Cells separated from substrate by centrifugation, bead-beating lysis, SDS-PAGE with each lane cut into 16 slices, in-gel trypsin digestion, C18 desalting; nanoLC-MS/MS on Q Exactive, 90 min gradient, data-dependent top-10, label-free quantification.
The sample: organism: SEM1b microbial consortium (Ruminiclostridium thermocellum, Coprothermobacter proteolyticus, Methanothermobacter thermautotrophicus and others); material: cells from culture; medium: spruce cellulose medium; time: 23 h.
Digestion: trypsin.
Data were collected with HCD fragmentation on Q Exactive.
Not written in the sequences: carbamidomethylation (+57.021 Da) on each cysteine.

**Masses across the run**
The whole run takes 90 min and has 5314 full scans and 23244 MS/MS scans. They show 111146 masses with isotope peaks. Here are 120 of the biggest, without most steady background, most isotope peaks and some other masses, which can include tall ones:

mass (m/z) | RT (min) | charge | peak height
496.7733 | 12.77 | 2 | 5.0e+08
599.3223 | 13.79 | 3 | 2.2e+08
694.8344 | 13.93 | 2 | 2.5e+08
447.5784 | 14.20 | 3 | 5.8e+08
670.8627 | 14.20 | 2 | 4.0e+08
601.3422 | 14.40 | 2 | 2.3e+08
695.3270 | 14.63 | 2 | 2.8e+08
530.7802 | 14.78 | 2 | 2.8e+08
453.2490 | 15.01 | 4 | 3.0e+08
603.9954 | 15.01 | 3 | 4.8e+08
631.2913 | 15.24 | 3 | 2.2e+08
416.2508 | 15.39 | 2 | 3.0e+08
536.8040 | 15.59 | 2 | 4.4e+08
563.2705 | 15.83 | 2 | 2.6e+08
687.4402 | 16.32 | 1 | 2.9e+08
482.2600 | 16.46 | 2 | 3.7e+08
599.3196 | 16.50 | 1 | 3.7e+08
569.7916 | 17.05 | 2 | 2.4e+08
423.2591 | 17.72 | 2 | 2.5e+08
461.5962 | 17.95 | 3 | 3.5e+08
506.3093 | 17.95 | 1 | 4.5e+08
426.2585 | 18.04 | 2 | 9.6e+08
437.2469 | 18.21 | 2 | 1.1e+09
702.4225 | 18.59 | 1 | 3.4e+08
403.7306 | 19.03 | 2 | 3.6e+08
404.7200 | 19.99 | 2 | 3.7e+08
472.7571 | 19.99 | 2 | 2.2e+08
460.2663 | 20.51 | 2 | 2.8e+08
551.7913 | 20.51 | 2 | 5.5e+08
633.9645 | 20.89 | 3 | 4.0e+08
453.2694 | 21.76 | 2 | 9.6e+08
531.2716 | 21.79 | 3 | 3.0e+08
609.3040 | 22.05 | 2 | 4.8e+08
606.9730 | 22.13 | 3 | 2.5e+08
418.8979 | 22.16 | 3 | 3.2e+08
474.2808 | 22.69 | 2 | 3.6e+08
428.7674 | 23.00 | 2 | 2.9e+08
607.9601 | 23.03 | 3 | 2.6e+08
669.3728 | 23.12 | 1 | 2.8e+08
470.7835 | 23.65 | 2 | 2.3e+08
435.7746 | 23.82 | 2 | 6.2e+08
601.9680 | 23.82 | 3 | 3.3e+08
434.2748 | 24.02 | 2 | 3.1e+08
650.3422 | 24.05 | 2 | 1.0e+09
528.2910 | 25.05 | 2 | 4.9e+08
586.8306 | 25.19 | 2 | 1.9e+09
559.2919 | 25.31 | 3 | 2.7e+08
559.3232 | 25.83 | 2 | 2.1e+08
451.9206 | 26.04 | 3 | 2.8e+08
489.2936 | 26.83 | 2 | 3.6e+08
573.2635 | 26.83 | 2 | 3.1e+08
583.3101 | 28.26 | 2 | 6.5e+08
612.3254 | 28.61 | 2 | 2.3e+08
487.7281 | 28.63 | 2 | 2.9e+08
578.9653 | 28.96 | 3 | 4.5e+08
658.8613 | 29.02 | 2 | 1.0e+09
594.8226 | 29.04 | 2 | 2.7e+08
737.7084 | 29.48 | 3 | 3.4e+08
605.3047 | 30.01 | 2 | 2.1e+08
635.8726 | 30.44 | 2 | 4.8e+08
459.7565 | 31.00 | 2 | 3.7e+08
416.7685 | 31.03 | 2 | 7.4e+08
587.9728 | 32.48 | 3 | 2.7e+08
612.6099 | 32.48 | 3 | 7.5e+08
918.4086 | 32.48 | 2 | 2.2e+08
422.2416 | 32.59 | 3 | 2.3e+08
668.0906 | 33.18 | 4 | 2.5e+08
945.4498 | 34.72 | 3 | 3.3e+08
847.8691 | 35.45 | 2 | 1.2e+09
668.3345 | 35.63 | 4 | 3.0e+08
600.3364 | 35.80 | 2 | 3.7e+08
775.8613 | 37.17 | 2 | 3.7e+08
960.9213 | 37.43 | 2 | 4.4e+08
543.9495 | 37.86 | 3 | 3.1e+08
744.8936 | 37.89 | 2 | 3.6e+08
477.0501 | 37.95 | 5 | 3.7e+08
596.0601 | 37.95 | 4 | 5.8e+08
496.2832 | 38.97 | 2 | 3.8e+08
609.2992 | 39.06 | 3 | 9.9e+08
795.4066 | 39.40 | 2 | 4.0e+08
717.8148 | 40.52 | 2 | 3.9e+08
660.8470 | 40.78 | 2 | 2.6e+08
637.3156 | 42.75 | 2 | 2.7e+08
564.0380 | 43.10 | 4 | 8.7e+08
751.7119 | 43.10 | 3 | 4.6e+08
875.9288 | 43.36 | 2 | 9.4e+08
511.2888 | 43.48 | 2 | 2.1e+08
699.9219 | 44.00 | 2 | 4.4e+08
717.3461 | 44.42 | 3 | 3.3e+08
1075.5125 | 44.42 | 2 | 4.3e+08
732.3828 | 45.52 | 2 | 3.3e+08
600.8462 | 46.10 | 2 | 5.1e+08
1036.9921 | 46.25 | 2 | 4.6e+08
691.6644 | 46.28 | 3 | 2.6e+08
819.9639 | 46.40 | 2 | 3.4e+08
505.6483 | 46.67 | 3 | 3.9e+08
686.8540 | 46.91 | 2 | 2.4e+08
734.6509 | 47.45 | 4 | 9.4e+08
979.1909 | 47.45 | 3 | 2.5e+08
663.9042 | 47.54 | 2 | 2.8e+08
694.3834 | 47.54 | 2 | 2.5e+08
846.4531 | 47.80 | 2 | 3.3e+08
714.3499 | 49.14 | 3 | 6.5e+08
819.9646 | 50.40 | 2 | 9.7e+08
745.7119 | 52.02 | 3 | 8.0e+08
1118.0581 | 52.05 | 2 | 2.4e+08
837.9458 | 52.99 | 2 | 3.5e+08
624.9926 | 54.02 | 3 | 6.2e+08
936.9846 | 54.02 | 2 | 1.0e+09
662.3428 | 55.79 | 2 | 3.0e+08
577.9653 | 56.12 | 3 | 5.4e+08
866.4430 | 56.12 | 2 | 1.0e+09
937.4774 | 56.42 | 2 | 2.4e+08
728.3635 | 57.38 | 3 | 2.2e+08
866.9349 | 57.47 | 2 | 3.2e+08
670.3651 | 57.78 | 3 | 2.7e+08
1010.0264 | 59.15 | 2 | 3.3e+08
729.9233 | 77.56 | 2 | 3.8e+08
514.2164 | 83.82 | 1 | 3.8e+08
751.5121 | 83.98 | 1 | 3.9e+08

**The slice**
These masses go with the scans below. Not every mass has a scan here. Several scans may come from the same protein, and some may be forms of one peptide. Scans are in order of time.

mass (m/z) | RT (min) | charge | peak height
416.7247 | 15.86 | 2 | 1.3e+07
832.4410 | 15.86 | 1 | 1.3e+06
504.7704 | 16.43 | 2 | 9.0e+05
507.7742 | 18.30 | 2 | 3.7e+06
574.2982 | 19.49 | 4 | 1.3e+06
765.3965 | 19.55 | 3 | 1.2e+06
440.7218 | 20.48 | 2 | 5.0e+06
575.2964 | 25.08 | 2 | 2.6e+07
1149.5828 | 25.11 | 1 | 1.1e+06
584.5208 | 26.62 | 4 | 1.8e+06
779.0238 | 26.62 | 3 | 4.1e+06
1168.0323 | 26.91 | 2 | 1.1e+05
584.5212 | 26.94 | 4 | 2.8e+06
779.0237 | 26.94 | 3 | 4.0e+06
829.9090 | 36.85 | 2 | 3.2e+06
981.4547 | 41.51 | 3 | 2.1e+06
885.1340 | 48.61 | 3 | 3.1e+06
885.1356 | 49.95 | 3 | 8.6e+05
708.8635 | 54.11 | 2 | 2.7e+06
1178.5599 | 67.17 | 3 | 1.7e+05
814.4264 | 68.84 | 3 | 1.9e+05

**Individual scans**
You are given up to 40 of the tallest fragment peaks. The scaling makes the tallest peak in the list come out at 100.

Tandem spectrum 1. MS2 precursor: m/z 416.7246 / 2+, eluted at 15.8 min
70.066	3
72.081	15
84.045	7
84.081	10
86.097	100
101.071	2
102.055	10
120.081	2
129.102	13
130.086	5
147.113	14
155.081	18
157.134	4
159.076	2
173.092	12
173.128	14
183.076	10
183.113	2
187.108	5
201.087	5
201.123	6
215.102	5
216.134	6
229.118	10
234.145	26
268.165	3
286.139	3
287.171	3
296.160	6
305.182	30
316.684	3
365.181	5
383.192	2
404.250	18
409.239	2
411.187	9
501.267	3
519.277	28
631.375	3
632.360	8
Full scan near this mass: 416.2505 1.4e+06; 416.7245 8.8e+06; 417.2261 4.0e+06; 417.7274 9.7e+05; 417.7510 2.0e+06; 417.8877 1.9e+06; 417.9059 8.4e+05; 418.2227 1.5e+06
Likeliest peptide: EALDVASK 0.99
Peak assignments: 72.081 is immonium V | 84.045 is immonium E-H2O | 84.081 is immonium K-NH3 | 86.097 is immonium L/I | 102.055 is a1 | 129.102 is y1-H2O | 130.086 is y1-NH3 | 147.113 is y1 | 159.076 is int AS | 173.092 is a2 | 183.076 is b2-H2O | 187.108 is int DV-CO | 201.087 is b2 | 201.123 is int LD-CO | 215.102 is int DV | 216.134 is y2-H2O | 229.118 is int LD | 234.145 is y2 | 286.139 is int DVA | 287.171 is y3-H2O | 296.160 is b3-H2O | 305.182 is y3 | 316.684 is y6++ | 404.250 is y4 | 411.187 is b4-H2O | 501.267 is y5-H2O | 519.277 is y5 | 632.360 is y6

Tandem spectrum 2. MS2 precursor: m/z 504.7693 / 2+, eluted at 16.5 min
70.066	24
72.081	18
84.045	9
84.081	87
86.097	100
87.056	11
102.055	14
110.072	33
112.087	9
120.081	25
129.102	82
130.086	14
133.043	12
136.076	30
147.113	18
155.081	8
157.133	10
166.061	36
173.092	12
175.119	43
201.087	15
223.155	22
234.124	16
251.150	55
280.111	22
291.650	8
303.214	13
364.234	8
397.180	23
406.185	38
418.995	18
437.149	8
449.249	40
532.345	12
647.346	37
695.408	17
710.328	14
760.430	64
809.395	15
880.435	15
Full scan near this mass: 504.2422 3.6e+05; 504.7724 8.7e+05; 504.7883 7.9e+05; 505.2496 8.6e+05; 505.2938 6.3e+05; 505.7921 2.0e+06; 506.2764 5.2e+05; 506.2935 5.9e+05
Likeliest peptide: KAVFECVR 0.90
Peak assignments: 72.081 is immonium V | 84.045 is immonium E-H2O | 84.081 is immonium K-NH3 | 102.055 is immonium E | 112.087 is immonium R-NH3 | 120.081 is immonium F | 133.043 is immonium C(cam) | 175.119 is y1 | 710.328 is y5 | 809.395 is y6 | 880.435 is y7

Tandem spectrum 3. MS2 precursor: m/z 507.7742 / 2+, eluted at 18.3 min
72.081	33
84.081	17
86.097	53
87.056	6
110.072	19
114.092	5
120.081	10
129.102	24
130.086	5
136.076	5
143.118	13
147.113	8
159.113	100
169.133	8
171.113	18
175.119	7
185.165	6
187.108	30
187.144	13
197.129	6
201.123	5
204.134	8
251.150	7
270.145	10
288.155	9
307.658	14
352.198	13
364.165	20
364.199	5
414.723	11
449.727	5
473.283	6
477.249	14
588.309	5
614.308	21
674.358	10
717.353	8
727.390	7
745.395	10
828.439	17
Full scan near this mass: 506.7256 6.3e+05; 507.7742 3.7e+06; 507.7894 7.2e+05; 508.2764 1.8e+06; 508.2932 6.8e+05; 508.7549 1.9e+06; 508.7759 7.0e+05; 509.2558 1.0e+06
Likeliest peptide: SVTLHICGK 0.99
Peak assignments: 72.081 is immonium V | 84.081 is immonium K-NH3 | 86.097 is immonium L/I | 110.072 is immonium H | 129.102 is y1-H2O | 130.086 is y1-NH3 | 147.113 is y1 | 159.113 is a2 | 187.108 is b2 | 201.123 is int VT | 204.134 is y2 | 251.150 is int LH | 270.145 is b3-H2O | 288.155 is b3 | 307.658 is y5++ | 352.198 is int TLH | 364.165 is y3 | 364.199 is y6++ | 414.723 is y7++ | 477.249 is y4 | 614.308 is y5 | 727.390 is y6 | 828.439 is y7

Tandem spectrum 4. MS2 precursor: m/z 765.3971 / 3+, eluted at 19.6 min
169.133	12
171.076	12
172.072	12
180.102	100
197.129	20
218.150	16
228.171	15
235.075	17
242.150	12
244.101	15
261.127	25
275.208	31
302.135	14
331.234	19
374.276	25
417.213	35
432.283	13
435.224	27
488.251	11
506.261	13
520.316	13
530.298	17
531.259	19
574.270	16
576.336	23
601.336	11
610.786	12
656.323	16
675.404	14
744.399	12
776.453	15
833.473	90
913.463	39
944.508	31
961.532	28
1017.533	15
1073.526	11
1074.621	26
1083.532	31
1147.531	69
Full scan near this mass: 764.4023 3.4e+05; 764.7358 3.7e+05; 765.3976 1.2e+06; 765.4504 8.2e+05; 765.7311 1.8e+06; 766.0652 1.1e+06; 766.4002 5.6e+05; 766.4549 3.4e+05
Likeliest peptide: LM(ox)GNVKPSETM(ox)LQGTVSDVKK 0.99
Peak assignments: 197.129 is b2-CH4SO | 261.127 is b2 | 275.208 is y2 | 302.135 is int VSD | 374.276 is y3 | 531.259 is b5 | 576.336 is y5 | 610.786 is b11++ | 675.404 is y6 | 776.453 is y7 | 833.473 is y8 | 944.508 is y9-NH3 | 961.532 is y9 | 1017.533 is y19++ | 1073.526 is b10 | 1074.621 is y10

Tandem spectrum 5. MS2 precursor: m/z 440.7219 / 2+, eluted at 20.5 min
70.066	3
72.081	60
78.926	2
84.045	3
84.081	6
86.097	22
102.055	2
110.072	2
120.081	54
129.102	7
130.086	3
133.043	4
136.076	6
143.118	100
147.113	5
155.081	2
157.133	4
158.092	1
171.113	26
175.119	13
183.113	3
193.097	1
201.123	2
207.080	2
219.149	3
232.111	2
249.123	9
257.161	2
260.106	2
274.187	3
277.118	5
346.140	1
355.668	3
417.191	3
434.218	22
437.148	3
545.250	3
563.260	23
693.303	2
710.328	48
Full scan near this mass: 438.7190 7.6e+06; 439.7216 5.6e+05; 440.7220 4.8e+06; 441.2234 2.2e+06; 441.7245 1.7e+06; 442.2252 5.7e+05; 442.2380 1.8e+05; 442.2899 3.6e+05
Likeliest peptide: AVFECVR 0.99
Peak assignments: 72.081 is immonium V | 84.045 is immonium E-H2O | 102.055 is immonium E | 120.081 is immonium F | 133.043 is immonium C(cam) | 143.118 is a2 | 158.092 is y1-NH3 | 171.113 is b2 | 175.119 is y1 | 232.111 is int CV-CO | 249.123 is int FE-CO | 257.161 is y2-NH3 | 260.106 is int CV | 274.187 is y2 | 277.118 is int FE | 355.668 is y5++ | 417.191 is y3-NH3 | 434.218 is y3 | 437.148 is int FEC | 545.250 is y4-H2O | 563.260 is y4 | 693.303 is y5-NH3 | 710.328 is y5

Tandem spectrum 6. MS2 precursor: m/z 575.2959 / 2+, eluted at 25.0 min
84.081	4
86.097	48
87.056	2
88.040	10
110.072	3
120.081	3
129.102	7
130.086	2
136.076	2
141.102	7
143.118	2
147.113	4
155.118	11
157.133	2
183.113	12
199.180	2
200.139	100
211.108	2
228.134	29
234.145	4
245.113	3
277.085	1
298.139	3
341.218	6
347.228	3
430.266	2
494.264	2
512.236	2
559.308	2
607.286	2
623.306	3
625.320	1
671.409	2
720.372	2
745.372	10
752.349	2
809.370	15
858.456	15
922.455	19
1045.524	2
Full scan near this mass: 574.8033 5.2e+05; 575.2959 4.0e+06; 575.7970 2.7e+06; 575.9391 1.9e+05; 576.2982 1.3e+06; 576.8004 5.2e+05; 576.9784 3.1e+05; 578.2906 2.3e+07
Likeliest peptide: NILGEEM(ox)LSK 0.99
Peak assignments: 84.081 is immonium K-NH3 | 86.097 is immonium L/I | 87.056 is a1 | 129.102 is y1-H2O | 130.086 is y1-NH3 | 147.113 is y1 | 200.139 is a2 | 211.108 is b2-NH3 | 228.134 is b2 | 234.145 is y2 | 277.085 is int EM(ox) | 341.218 is b3 | 347.228 is y3 | 430.266 is y4-CH4SO | 494.264 is y4 | 559.308 is y5-CH4SO | 623.306 is y5 | 745.372 is y7-CH4SO | 752.349 is y6 | 809.370 is y7 | 858.456 is y8-CH4SO | 922.455 is y8

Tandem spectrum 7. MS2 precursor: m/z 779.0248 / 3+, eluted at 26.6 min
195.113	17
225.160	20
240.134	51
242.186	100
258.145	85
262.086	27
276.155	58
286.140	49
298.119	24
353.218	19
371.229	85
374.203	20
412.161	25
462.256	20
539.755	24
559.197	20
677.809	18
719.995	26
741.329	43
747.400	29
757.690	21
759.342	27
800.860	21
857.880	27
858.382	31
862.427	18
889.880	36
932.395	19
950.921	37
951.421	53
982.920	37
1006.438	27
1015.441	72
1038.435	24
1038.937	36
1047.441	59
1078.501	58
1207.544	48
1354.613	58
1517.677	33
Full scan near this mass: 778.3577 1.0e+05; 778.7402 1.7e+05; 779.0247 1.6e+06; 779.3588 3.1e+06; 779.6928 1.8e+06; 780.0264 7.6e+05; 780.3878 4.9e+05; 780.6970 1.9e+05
Likeliest peptide: LKEWNM(ox)YFESEDRESVEK 0.99
Peak assignments: 225.160 is b2-NH3 | 242.186 is b2 | 258.145 is y2-H2O | 262.086 is int NM(ox) | 276.155 is y2 | 353.218 is b3-H2O | 371.229 is b3 | 374.203 is y6++ | 462.256 is y4 | 539.755 is y9++ | 677.809 is y11++ | 741.329 is y17+++ | 747.400 is y6 | 757.690 is precursor-CH4SO+++ | 759.342 is y12++ | 857.880 is y14-CH4SO++ | 858.382 is y14-CH4SO++ isotope | 862.427 is y7 | 889.880 is y14++ | 950.921 is y15-CH4SO++ | 951.421 is y15-CH4SO++ isotope | 982.920 is y15++ | 1015.441 is y16-CH4SO++ | 1038.435 is y16-H2O++ | 1038.937 is y16-NH3++ | 1047.441 is y16++ | 1078.501 is y9 | 1207.544 is y10 | 1354.613 is y11 | 1517.677 is y12

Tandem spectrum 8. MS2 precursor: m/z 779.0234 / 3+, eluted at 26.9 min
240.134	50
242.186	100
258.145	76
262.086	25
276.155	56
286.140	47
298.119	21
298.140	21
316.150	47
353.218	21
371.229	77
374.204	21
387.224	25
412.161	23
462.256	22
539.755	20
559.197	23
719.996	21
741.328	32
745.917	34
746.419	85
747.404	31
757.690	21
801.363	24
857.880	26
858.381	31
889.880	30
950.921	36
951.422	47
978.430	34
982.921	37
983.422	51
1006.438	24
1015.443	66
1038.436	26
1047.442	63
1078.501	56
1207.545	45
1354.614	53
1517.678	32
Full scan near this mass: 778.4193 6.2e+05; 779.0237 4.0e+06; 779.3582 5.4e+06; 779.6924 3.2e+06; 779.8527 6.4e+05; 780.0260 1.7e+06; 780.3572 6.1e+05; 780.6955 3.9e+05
Same precursor as scan 7 and at about the same time. Recurring here: scan 7's y9++, y10, y11, y12, y14++, y15++, y16++ and y17+++.
Likeliest peptide: LKEWNM(ox)YFESEDRESVEK 0.99
Peak assignments: 242.186 is b2 | 258.145 is y2-H2O | 262.086 is int NM(ox) | 276.155 is y2 | 298.140 is int ESV-H2O | 316.150 is int ESV | 353.218 is b3-H2O | 371.229 is b3 | 374.204 is y6++ | 462.256 is y4 | 539.755 is y9++ | 741.328 is y17+++ | 747.404 is y6 | 757.690 is precursor-CH4SO+++ | 801.363 is b6-NH3 | 857.880 is y14-CH4SO++ | 858.381 is y14-CH4SO++ isotope | 889.880 is y14++ | 950.921 is y15-CH4SO++ | 951.422 is y15-CH4SO++ isotope | 982.921 is y15++ | 983.422 is y15++ isotope | 1015.443 is y16-CH4SO++ | 1038.436 is y16-H2O++ | 1047.442 is y16++ | 1078.501 is y9 | 1207.545 is y10 | 1354.614 is y11 | 1517.678 is y12

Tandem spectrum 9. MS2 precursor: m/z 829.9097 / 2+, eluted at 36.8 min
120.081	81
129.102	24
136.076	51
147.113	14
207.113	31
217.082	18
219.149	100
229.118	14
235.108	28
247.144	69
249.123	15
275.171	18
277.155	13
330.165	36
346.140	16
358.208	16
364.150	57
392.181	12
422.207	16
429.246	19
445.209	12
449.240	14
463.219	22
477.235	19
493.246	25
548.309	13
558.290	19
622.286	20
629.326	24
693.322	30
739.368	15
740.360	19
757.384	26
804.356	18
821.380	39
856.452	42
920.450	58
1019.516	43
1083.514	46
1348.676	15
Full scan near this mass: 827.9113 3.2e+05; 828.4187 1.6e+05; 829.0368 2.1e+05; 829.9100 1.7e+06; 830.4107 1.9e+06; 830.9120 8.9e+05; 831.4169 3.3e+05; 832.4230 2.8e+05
Likeliest peptide: VFTDLYVQAEAM(ox)GAK 0.99
Peak assignments: 120.081 is immonium F | 129.102 is y1-H2O | 136.076 is immonium Y | 147.113 is y1 | 217.082 is int TD | 219.149 is a2 | 229.118 is int DL | 247.144 is b2 | 249.123 is int FT | 275.171 is y3 | 277.155 is int LY | 330.165 is int TDL | 346.140 is int FTD-H2O | 358.208 is y4-CH4SO | 364.150 is int FTD | 392.181 is int DLY | 422.207 is y4 | 429.246 is y5-CH4SO | 445.209 is b4-H2O | 463.219 is b4 | 477.235 is int FTDL | 493.246 is y5 | 558.290 is b5-H2O | 622.286 is y6 | 629.326 is y7-CH4SO | 693.322 is y7 | 739.368 is b6 | 757.384 is y8-CH4SO | 804.356 is y8-NH3 | 821.380 is y8 | 856.452 is y9-CH4SO | 920.450 is y9 | 1019.516 is b9-H2O | 1083.514 is y10 | 1348.676 is y13-CH4SO

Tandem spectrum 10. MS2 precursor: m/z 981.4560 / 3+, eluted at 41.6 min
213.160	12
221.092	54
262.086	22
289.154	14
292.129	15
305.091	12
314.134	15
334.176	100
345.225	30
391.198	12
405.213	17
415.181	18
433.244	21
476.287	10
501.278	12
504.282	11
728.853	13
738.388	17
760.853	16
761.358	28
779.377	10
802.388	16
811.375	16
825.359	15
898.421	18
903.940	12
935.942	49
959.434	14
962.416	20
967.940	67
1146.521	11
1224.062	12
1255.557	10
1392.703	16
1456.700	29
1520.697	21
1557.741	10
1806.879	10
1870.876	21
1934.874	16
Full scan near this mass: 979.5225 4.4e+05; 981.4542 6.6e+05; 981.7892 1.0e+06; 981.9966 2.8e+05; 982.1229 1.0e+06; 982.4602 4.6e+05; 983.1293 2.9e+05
Likeliest peptide: GYIVASGCSLPTDTPFSNIHAM(ox)M(ox)DAVR 0.90
Peak assignments: 213.160 is int IV | 221.092 is b2 | 305.091 is int SGC | 314.134 is int PTD | 334.176 is b3 | 345.225 is y3 | 415.181 is int PTDT | 433.244 is b4 | 476.287 is a5 | 504.282 is b5 | 728.853 is y13-CH4SO++ | 760.853 is y13++ | 761.358 is y7-CH4SO | 779.377 is y14-CH4SO++ | 811.375 is y14++ | 825.359 is y7 | 898.421 is y8-CH4SO | 935.942 is y17-CH4SO++ | 959.434 is y17-NH3++ | 962.416 is y8 | 967.940 is y17++ | 1255.557 is y23++ | 1456.700 is y13-CH4SO | 1520.697 is y13 | 1557.741 is y14-CH4SO | 1870.876 is y17-CH4SO | 1934.874 is y17

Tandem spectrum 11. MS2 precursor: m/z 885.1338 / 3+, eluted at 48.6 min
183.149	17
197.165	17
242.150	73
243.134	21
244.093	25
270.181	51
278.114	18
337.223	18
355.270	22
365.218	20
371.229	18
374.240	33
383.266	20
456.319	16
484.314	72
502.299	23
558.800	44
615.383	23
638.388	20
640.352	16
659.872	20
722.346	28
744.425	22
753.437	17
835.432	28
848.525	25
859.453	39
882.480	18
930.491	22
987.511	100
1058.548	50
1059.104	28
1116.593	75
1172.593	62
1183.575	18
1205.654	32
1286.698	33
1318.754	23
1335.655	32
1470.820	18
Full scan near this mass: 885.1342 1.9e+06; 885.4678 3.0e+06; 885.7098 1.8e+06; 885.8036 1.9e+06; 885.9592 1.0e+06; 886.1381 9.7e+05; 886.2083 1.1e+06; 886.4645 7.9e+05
Likeliest peptide: KLELPGPINQ(deam)NLYNAGADELQNIK 0.45; or KLELPGPINQN(deam)LYNAGADELQNIK 0.30; or KLELPGPIN(deam)QNLYNAGADELQNIK 0.25
Peak assignments (top candidate): 242.150 is int LQ | 243.134 is int LE | 244.093 is int NQ(deam) | 278.114 is int YN | 365.218 is int LPGP | 371.229 is b3 | 374.240 is y3 | 456.319 is a4 | 484.314 is b4 | 502.299 is y4 | 615.383 is y5 | 638.388 is b6 | 659.872 is b12++ | 744.425 is y6 | 848.525 is b8 | 859.453 is y7 | 930.491 is y8 | 987.511 is y9 | 1058.548 is y10 | 1172.593 is y11 | 1205.654 is b11 | 1335.655 is y12

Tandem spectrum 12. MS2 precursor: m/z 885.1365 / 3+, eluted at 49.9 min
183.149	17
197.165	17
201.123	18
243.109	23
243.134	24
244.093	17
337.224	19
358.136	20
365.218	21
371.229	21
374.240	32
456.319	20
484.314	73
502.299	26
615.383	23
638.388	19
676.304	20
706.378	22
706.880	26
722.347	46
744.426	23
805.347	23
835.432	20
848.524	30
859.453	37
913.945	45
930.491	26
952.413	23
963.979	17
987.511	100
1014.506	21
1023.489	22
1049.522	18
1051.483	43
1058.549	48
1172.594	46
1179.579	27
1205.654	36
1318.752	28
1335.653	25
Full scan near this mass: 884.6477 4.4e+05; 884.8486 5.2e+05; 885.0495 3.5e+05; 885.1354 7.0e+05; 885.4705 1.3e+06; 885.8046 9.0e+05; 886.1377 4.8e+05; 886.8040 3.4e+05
Likeliest peptide: KLELPGPINQN(deam)LYNAGADELQNIK 0.45; or KLELPGPINQ(deam)NLYNAGADELQNIK 0.40; or KLELPGPIN(deam)QNLYNAGADELQNIK 0.15
Peak assignments (top candidate): 243.109 is int NQ | 243.134 is int LE | 244.093 is int QN(deam) | 358.136 is int NQN(deam) | 365.218 is int LPGP | 371.229 is b3 | 374.240 is y3 | 456.319 is a4 | 484.314 is b4 | 502.299 is y4 | 615.383 is y5 | 638.388 is b6 | 744.426 is y6 | 848.524 is b8 | 859.453 is y7 | 930.491 is y8 | 987.511 is y9 | 1058.549 is y10 | 1172.594 is y11 | 1205.654 is b11 | 1335.653 is y12

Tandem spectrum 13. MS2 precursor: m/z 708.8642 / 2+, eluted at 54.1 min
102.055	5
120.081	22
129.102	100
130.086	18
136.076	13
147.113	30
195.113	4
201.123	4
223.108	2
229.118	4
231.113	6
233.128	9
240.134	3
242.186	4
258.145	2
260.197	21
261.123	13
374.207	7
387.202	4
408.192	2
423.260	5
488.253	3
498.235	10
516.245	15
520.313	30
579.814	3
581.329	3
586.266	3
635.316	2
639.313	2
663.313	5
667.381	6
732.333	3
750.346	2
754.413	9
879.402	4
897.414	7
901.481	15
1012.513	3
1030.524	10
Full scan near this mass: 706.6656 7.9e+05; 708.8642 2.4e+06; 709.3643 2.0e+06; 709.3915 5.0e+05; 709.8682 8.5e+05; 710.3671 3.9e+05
Likeliest peptide: (pyro)-QFKEFSFPYLK 0.99
Peak assignments: 102.055 is immonium E | 120.081 is immonium F | 129.102 is y1-H2O | 130.086 is y1-NH3 | 136.076 is immonium Y | 147.113 is y1 | 231.113 is a2 | 233.128 is int PY-CO | 240.134 is int KE-H2O | 242.186 is y2-H2O | 258.145 is int KE | 260.197 is y2 | 261.123 is int PY | 374.207 is int PYL | 387.202 is b3 | 408.192 is int FPY | 423.260 is y3 | 488.253 is a4 | 498.235 is b4-H2O | 516.245 is b4 | 520.313 is y4 | 579.814 is y9++ | 635.316 is a5 | 663.313 is b5 | 667.381 is y5 | 732.333 is b6-H2O | 750.346 is b6 | 754.413 is y6 | 879.402 is b7-H2O | 897.414 is b7 | 901.481 is y7 | 1012.513 is y8-H2O | 1030.524 is y8

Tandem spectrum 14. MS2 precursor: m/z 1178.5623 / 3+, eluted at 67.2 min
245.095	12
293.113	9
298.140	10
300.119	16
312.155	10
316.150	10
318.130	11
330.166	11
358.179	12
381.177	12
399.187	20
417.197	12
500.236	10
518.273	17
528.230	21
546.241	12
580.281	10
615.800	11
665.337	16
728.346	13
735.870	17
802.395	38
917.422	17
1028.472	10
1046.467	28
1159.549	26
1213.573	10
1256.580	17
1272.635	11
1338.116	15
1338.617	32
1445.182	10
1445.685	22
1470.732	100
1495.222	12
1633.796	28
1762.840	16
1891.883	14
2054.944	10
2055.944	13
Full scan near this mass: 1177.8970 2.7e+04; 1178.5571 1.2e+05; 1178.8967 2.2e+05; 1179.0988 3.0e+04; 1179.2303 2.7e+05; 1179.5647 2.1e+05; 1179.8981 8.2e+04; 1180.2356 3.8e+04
Likeliest peptide: DISTEVTLYSLEQYEEYPTLLEDHFGGSQR(me) 0.85; or something else 0.15
Peak assignments: 293.113 is int YE | 298.140 is b3-H2O | 300.119 is int STE-H2O | 312.155 is int TEV-H2O | 316.150 is b3 | 318.130 is int STE | 330.166 is int TEV | 399.187 is b4-H2O | 417.197 is b4 | 518.273 is y5 | 528.230 is b5-H2O | 546.241 is b5 | 580.281 is y10++ | 665.337 is y6 | 728.346 is b7-H2O | 735.870 is y13++ | 802.395 is y7 | 917.422 is y8 | 1046.467 is y9 | 1159.549 is y10 | 1256.580 is y21++ | 1272.635 is y11 | 1338.116 is y22++ | 1338.617 is y22++ isotope | 1445.182 is y24++ | 1445.685 is y24++ isotope | 1470.732 is y13 | 1633.796 is y14 | 1762.840 is y15 | 1891.883 is y16 | 2054.944 is y17 | 2055.944 is y17 isotope

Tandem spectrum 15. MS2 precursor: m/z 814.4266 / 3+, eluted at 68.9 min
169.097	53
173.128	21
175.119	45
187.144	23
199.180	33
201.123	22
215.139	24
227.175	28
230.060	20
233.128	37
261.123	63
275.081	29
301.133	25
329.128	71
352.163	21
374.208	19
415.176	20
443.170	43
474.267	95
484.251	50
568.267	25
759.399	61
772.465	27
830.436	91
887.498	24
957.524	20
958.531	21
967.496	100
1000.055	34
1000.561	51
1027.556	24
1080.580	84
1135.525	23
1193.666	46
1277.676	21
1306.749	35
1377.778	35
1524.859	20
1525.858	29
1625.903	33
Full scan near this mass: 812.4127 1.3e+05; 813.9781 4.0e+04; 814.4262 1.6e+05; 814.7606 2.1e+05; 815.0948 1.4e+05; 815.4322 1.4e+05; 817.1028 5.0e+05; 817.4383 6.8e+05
Likeliest peptide: PACNPYITFALILHAGLDGIER 0.99
Peak assignments: 169.097 is b2 | 175.119 is y1 | 187.144 is int IT-CO | 199.180 is int LI-CO | 215.139 is int IT | 227.175 is int LI | 233.128 is int PY-CO | 261.123 is int PY | 275.081 is int CN | 301.133 is a3 | 329.128 is b3 | 374.208 is int PYI | 415.176 is a4 | 443.170 is b4 | 474.267 is y4 | 484.251 is y9++ | 759.399 is y7 | 830.436 is y8 | 967.496 is y9 | 1000.055 is y18++ | 1000.561 is y18++ isotope | 1080.580 is y10 | 1135.525 is b10 | 1193.666 is y11 | 1306.749 is y12 | 1377.778 is y13 | 1524.859 is y14 | 1525.858 is y14 isotope | 1625.903 is y15

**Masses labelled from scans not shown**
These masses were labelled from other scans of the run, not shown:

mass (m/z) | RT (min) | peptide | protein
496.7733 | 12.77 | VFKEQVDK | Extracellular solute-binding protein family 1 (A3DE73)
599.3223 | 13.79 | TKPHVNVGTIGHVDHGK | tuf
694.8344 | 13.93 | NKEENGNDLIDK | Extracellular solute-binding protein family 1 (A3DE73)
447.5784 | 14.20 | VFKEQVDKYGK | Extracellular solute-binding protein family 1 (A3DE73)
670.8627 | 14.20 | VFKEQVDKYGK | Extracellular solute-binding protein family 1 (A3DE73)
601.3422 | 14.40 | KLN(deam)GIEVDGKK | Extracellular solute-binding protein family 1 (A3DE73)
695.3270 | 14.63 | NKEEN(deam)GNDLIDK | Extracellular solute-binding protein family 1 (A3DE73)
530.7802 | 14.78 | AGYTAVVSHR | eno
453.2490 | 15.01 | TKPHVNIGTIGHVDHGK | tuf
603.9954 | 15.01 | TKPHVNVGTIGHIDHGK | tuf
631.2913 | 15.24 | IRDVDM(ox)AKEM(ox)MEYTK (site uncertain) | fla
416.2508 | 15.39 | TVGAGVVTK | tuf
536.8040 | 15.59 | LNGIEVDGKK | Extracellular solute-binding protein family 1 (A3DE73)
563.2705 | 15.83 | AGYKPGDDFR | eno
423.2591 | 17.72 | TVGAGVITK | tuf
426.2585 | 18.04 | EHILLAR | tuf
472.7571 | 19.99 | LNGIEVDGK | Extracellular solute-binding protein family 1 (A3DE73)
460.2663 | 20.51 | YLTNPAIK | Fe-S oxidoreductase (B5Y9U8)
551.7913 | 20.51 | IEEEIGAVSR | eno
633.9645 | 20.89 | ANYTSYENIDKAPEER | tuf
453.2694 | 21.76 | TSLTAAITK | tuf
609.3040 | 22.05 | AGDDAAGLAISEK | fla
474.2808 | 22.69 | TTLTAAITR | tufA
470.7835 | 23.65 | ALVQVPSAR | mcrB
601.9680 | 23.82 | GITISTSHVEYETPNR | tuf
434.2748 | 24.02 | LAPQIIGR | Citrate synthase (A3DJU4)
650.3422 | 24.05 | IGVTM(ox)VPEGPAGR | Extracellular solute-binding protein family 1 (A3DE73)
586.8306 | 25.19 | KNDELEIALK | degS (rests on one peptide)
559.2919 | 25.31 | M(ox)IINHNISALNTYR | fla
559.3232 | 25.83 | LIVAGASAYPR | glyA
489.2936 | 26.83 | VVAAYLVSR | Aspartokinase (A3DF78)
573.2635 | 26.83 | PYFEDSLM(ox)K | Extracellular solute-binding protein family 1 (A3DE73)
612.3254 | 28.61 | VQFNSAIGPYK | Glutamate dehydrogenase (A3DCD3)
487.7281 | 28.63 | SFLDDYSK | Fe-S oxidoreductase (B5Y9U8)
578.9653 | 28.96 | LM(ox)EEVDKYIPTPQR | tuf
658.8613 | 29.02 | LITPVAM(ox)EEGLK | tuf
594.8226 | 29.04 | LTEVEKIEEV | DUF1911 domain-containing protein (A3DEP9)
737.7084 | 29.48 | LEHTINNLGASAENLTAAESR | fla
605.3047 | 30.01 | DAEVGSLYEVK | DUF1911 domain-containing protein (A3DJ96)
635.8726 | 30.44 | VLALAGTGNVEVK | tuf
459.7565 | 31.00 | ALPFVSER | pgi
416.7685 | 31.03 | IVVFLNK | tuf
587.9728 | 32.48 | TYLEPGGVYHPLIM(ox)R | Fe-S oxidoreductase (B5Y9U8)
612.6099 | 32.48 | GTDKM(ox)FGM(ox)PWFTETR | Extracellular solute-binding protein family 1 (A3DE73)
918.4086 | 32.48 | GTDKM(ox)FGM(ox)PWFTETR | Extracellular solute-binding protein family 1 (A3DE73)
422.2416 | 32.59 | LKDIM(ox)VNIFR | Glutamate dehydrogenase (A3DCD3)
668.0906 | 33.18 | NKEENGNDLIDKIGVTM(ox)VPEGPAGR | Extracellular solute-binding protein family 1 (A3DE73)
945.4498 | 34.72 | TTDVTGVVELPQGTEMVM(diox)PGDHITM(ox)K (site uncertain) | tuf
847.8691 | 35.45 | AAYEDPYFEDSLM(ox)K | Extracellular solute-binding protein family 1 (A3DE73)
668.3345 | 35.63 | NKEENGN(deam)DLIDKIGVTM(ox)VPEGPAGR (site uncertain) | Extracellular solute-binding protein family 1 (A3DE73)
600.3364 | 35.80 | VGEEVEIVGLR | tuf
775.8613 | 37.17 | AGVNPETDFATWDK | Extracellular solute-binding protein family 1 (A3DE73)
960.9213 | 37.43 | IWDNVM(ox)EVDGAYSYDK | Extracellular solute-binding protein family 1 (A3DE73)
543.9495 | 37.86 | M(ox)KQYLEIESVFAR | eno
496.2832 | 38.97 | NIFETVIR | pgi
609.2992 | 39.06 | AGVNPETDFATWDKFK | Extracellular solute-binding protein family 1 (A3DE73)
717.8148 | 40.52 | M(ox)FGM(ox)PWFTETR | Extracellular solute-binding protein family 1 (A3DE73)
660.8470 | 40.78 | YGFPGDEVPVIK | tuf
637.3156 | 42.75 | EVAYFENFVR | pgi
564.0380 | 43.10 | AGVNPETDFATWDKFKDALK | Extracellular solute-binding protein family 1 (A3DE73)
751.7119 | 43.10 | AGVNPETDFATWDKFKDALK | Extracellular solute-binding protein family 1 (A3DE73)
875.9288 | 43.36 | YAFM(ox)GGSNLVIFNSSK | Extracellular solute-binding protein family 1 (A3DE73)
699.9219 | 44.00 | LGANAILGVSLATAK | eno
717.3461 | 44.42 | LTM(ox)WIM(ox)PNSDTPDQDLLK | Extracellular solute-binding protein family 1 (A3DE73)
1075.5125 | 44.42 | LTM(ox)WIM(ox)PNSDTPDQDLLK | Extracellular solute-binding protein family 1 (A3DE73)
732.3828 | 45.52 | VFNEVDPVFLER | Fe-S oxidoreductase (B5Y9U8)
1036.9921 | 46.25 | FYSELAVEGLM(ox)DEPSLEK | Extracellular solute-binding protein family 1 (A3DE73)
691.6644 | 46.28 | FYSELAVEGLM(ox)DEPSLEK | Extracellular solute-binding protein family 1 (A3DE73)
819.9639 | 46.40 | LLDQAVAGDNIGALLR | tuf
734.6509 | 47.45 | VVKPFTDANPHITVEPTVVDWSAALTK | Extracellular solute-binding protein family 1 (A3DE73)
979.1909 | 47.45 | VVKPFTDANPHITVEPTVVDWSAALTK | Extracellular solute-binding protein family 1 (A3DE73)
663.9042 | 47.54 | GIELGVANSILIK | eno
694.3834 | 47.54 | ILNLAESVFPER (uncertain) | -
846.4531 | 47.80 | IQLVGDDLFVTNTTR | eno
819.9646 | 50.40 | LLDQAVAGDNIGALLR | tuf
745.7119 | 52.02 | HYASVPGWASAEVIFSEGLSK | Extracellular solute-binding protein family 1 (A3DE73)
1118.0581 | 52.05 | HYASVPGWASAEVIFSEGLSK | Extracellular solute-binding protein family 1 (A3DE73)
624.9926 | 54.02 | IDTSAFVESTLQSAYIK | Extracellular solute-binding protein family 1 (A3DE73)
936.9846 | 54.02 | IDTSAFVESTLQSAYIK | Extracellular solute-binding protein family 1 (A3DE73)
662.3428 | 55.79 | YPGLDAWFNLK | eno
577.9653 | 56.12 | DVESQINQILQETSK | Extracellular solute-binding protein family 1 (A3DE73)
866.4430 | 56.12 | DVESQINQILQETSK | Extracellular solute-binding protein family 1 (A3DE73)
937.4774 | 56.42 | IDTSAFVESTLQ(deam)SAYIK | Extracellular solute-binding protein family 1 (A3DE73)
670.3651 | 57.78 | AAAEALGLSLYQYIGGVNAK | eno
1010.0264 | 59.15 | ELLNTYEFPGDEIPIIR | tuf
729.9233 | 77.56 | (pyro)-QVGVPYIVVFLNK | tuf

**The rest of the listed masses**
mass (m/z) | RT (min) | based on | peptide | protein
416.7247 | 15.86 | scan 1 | EALDVASK | Glutamine synthetase (A3DBW4)
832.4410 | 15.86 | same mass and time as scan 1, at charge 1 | EALDVASK | Glutamine synthetase (A3DBW4)
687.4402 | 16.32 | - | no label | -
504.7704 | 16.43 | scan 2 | KAVFECVR | Methyltransferase MtaA/CmuA family (A3DJ55)
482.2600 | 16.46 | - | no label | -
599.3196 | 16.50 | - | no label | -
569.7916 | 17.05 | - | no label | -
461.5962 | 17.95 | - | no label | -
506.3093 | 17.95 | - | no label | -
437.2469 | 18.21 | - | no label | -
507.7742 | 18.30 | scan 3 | SVTLHICGK | Methyltransferase MtaA/CmuA family (A3DJ55)
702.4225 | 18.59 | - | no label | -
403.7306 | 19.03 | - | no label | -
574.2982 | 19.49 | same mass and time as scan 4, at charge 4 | LM(ox)GNVKPSETM(ox)LQGTVSDVKK | Methyltransferase MtaA/CmuA family (A3DJ55)
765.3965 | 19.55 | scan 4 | LM(ox)GNVKPSETM(ox)LQGTVSDVKK | Methyltransferase MtaA/CmuA family (A3DJ55)
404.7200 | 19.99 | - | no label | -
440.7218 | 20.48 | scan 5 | AVFECVR | Methyltransferase MtaA/CmuA family (A3DJ55)
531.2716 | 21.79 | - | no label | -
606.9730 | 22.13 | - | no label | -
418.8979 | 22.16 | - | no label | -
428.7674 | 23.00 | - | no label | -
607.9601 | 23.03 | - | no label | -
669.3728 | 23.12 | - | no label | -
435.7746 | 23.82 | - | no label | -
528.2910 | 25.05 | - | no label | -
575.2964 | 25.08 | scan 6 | NILGEEM(ox)LSK | Glutamine synthetase (A3DBW4)
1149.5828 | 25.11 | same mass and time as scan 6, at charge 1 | NILGEEM(ox)LSK | Glutamine synthetase (A3DBW4)
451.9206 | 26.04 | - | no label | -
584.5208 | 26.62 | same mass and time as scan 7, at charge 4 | LKEWNM(ox)YFESEDRESVEK | Glutamine synthetase (A3DBW4)
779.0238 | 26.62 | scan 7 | LKEWNM(ox)YFESEDRESVEK | Glutamine synthetase (A3DBW4)
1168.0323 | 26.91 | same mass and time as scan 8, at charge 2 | LKEWNM(ox)YFESEDRESVEK | Glutamine synthetase (A3DBW4)
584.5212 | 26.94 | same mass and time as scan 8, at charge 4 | LKEWNM(ox)YFESEDRESVEK | Glutamine synthetase (A3DBW4)
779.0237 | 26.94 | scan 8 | LKEWNM(ox)YFESEDRESVEK | Glutamine synthetase (A3DBW4)
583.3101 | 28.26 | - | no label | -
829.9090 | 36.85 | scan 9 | VFTDLYVQAEAM(ox)GAK | Methyltransferase MtaA/CmuA family (A3DJ55)
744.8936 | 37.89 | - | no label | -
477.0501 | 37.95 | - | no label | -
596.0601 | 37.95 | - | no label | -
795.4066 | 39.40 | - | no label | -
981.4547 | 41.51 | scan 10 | GYIVASGCSLPTDTPFSNIHAM(ox)M(ox)DAVR | Methyltransferase MtaA/CmuA family (A3DJ55)
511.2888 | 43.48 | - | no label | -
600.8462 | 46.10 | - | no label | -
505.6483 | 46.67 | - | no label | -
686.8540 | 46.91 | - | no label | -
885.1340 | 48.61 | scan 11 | KLELPGPINQ(deam)NLYNAGADELQNIK (site uncertain) | Glutamine synthetase (A3DBW4)
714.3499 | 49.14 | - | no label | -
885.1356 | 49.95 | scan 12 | KLELPGPINQN(deam)LYNAGADELQNIK (site uncertain) | Glutamine synthetase (A3DBW4)
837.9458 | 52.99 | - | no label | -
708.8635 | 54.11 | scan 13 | (pyro)-QFKEFSFPYLK | Methyltransferase MtaA/CmuA family (A3DJ55)
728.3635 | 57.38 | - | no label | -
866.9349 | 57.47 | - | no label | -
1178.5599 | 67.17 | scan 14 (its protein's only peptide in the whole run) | DISTEVTLYSLEQYEEYPTLLEDHFGGSQR(me) | mcrA (rests on one peptide)
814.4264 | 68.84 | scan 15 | PACNPYITFALILHAGLDGIER | Glutamine synthetase (A3DBW4)
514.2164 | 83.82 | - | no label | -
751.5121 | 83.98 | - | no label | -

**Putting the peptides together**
- Scans 1, 6, 7, 8, 11, 12 and 15: 5 peptides of Glutamine synthetase (Cthe_0202, A3DBW4, Acetivibrio thermocellus). These scans cover residues 335-380, 388-395, 401-410 and 416-433 of its 440 residues.
- Scans 2, 3, 4, 5, 9, 10 and 13: 7 peptides of Methyltransferase MtaA/CmuA family (Cthe_2785, A3DJ55, Acetivibrio thermocellus). These scans cover residues 70-84, 212-222, 234-242, 279-306 and 314-340 of its 372 residues.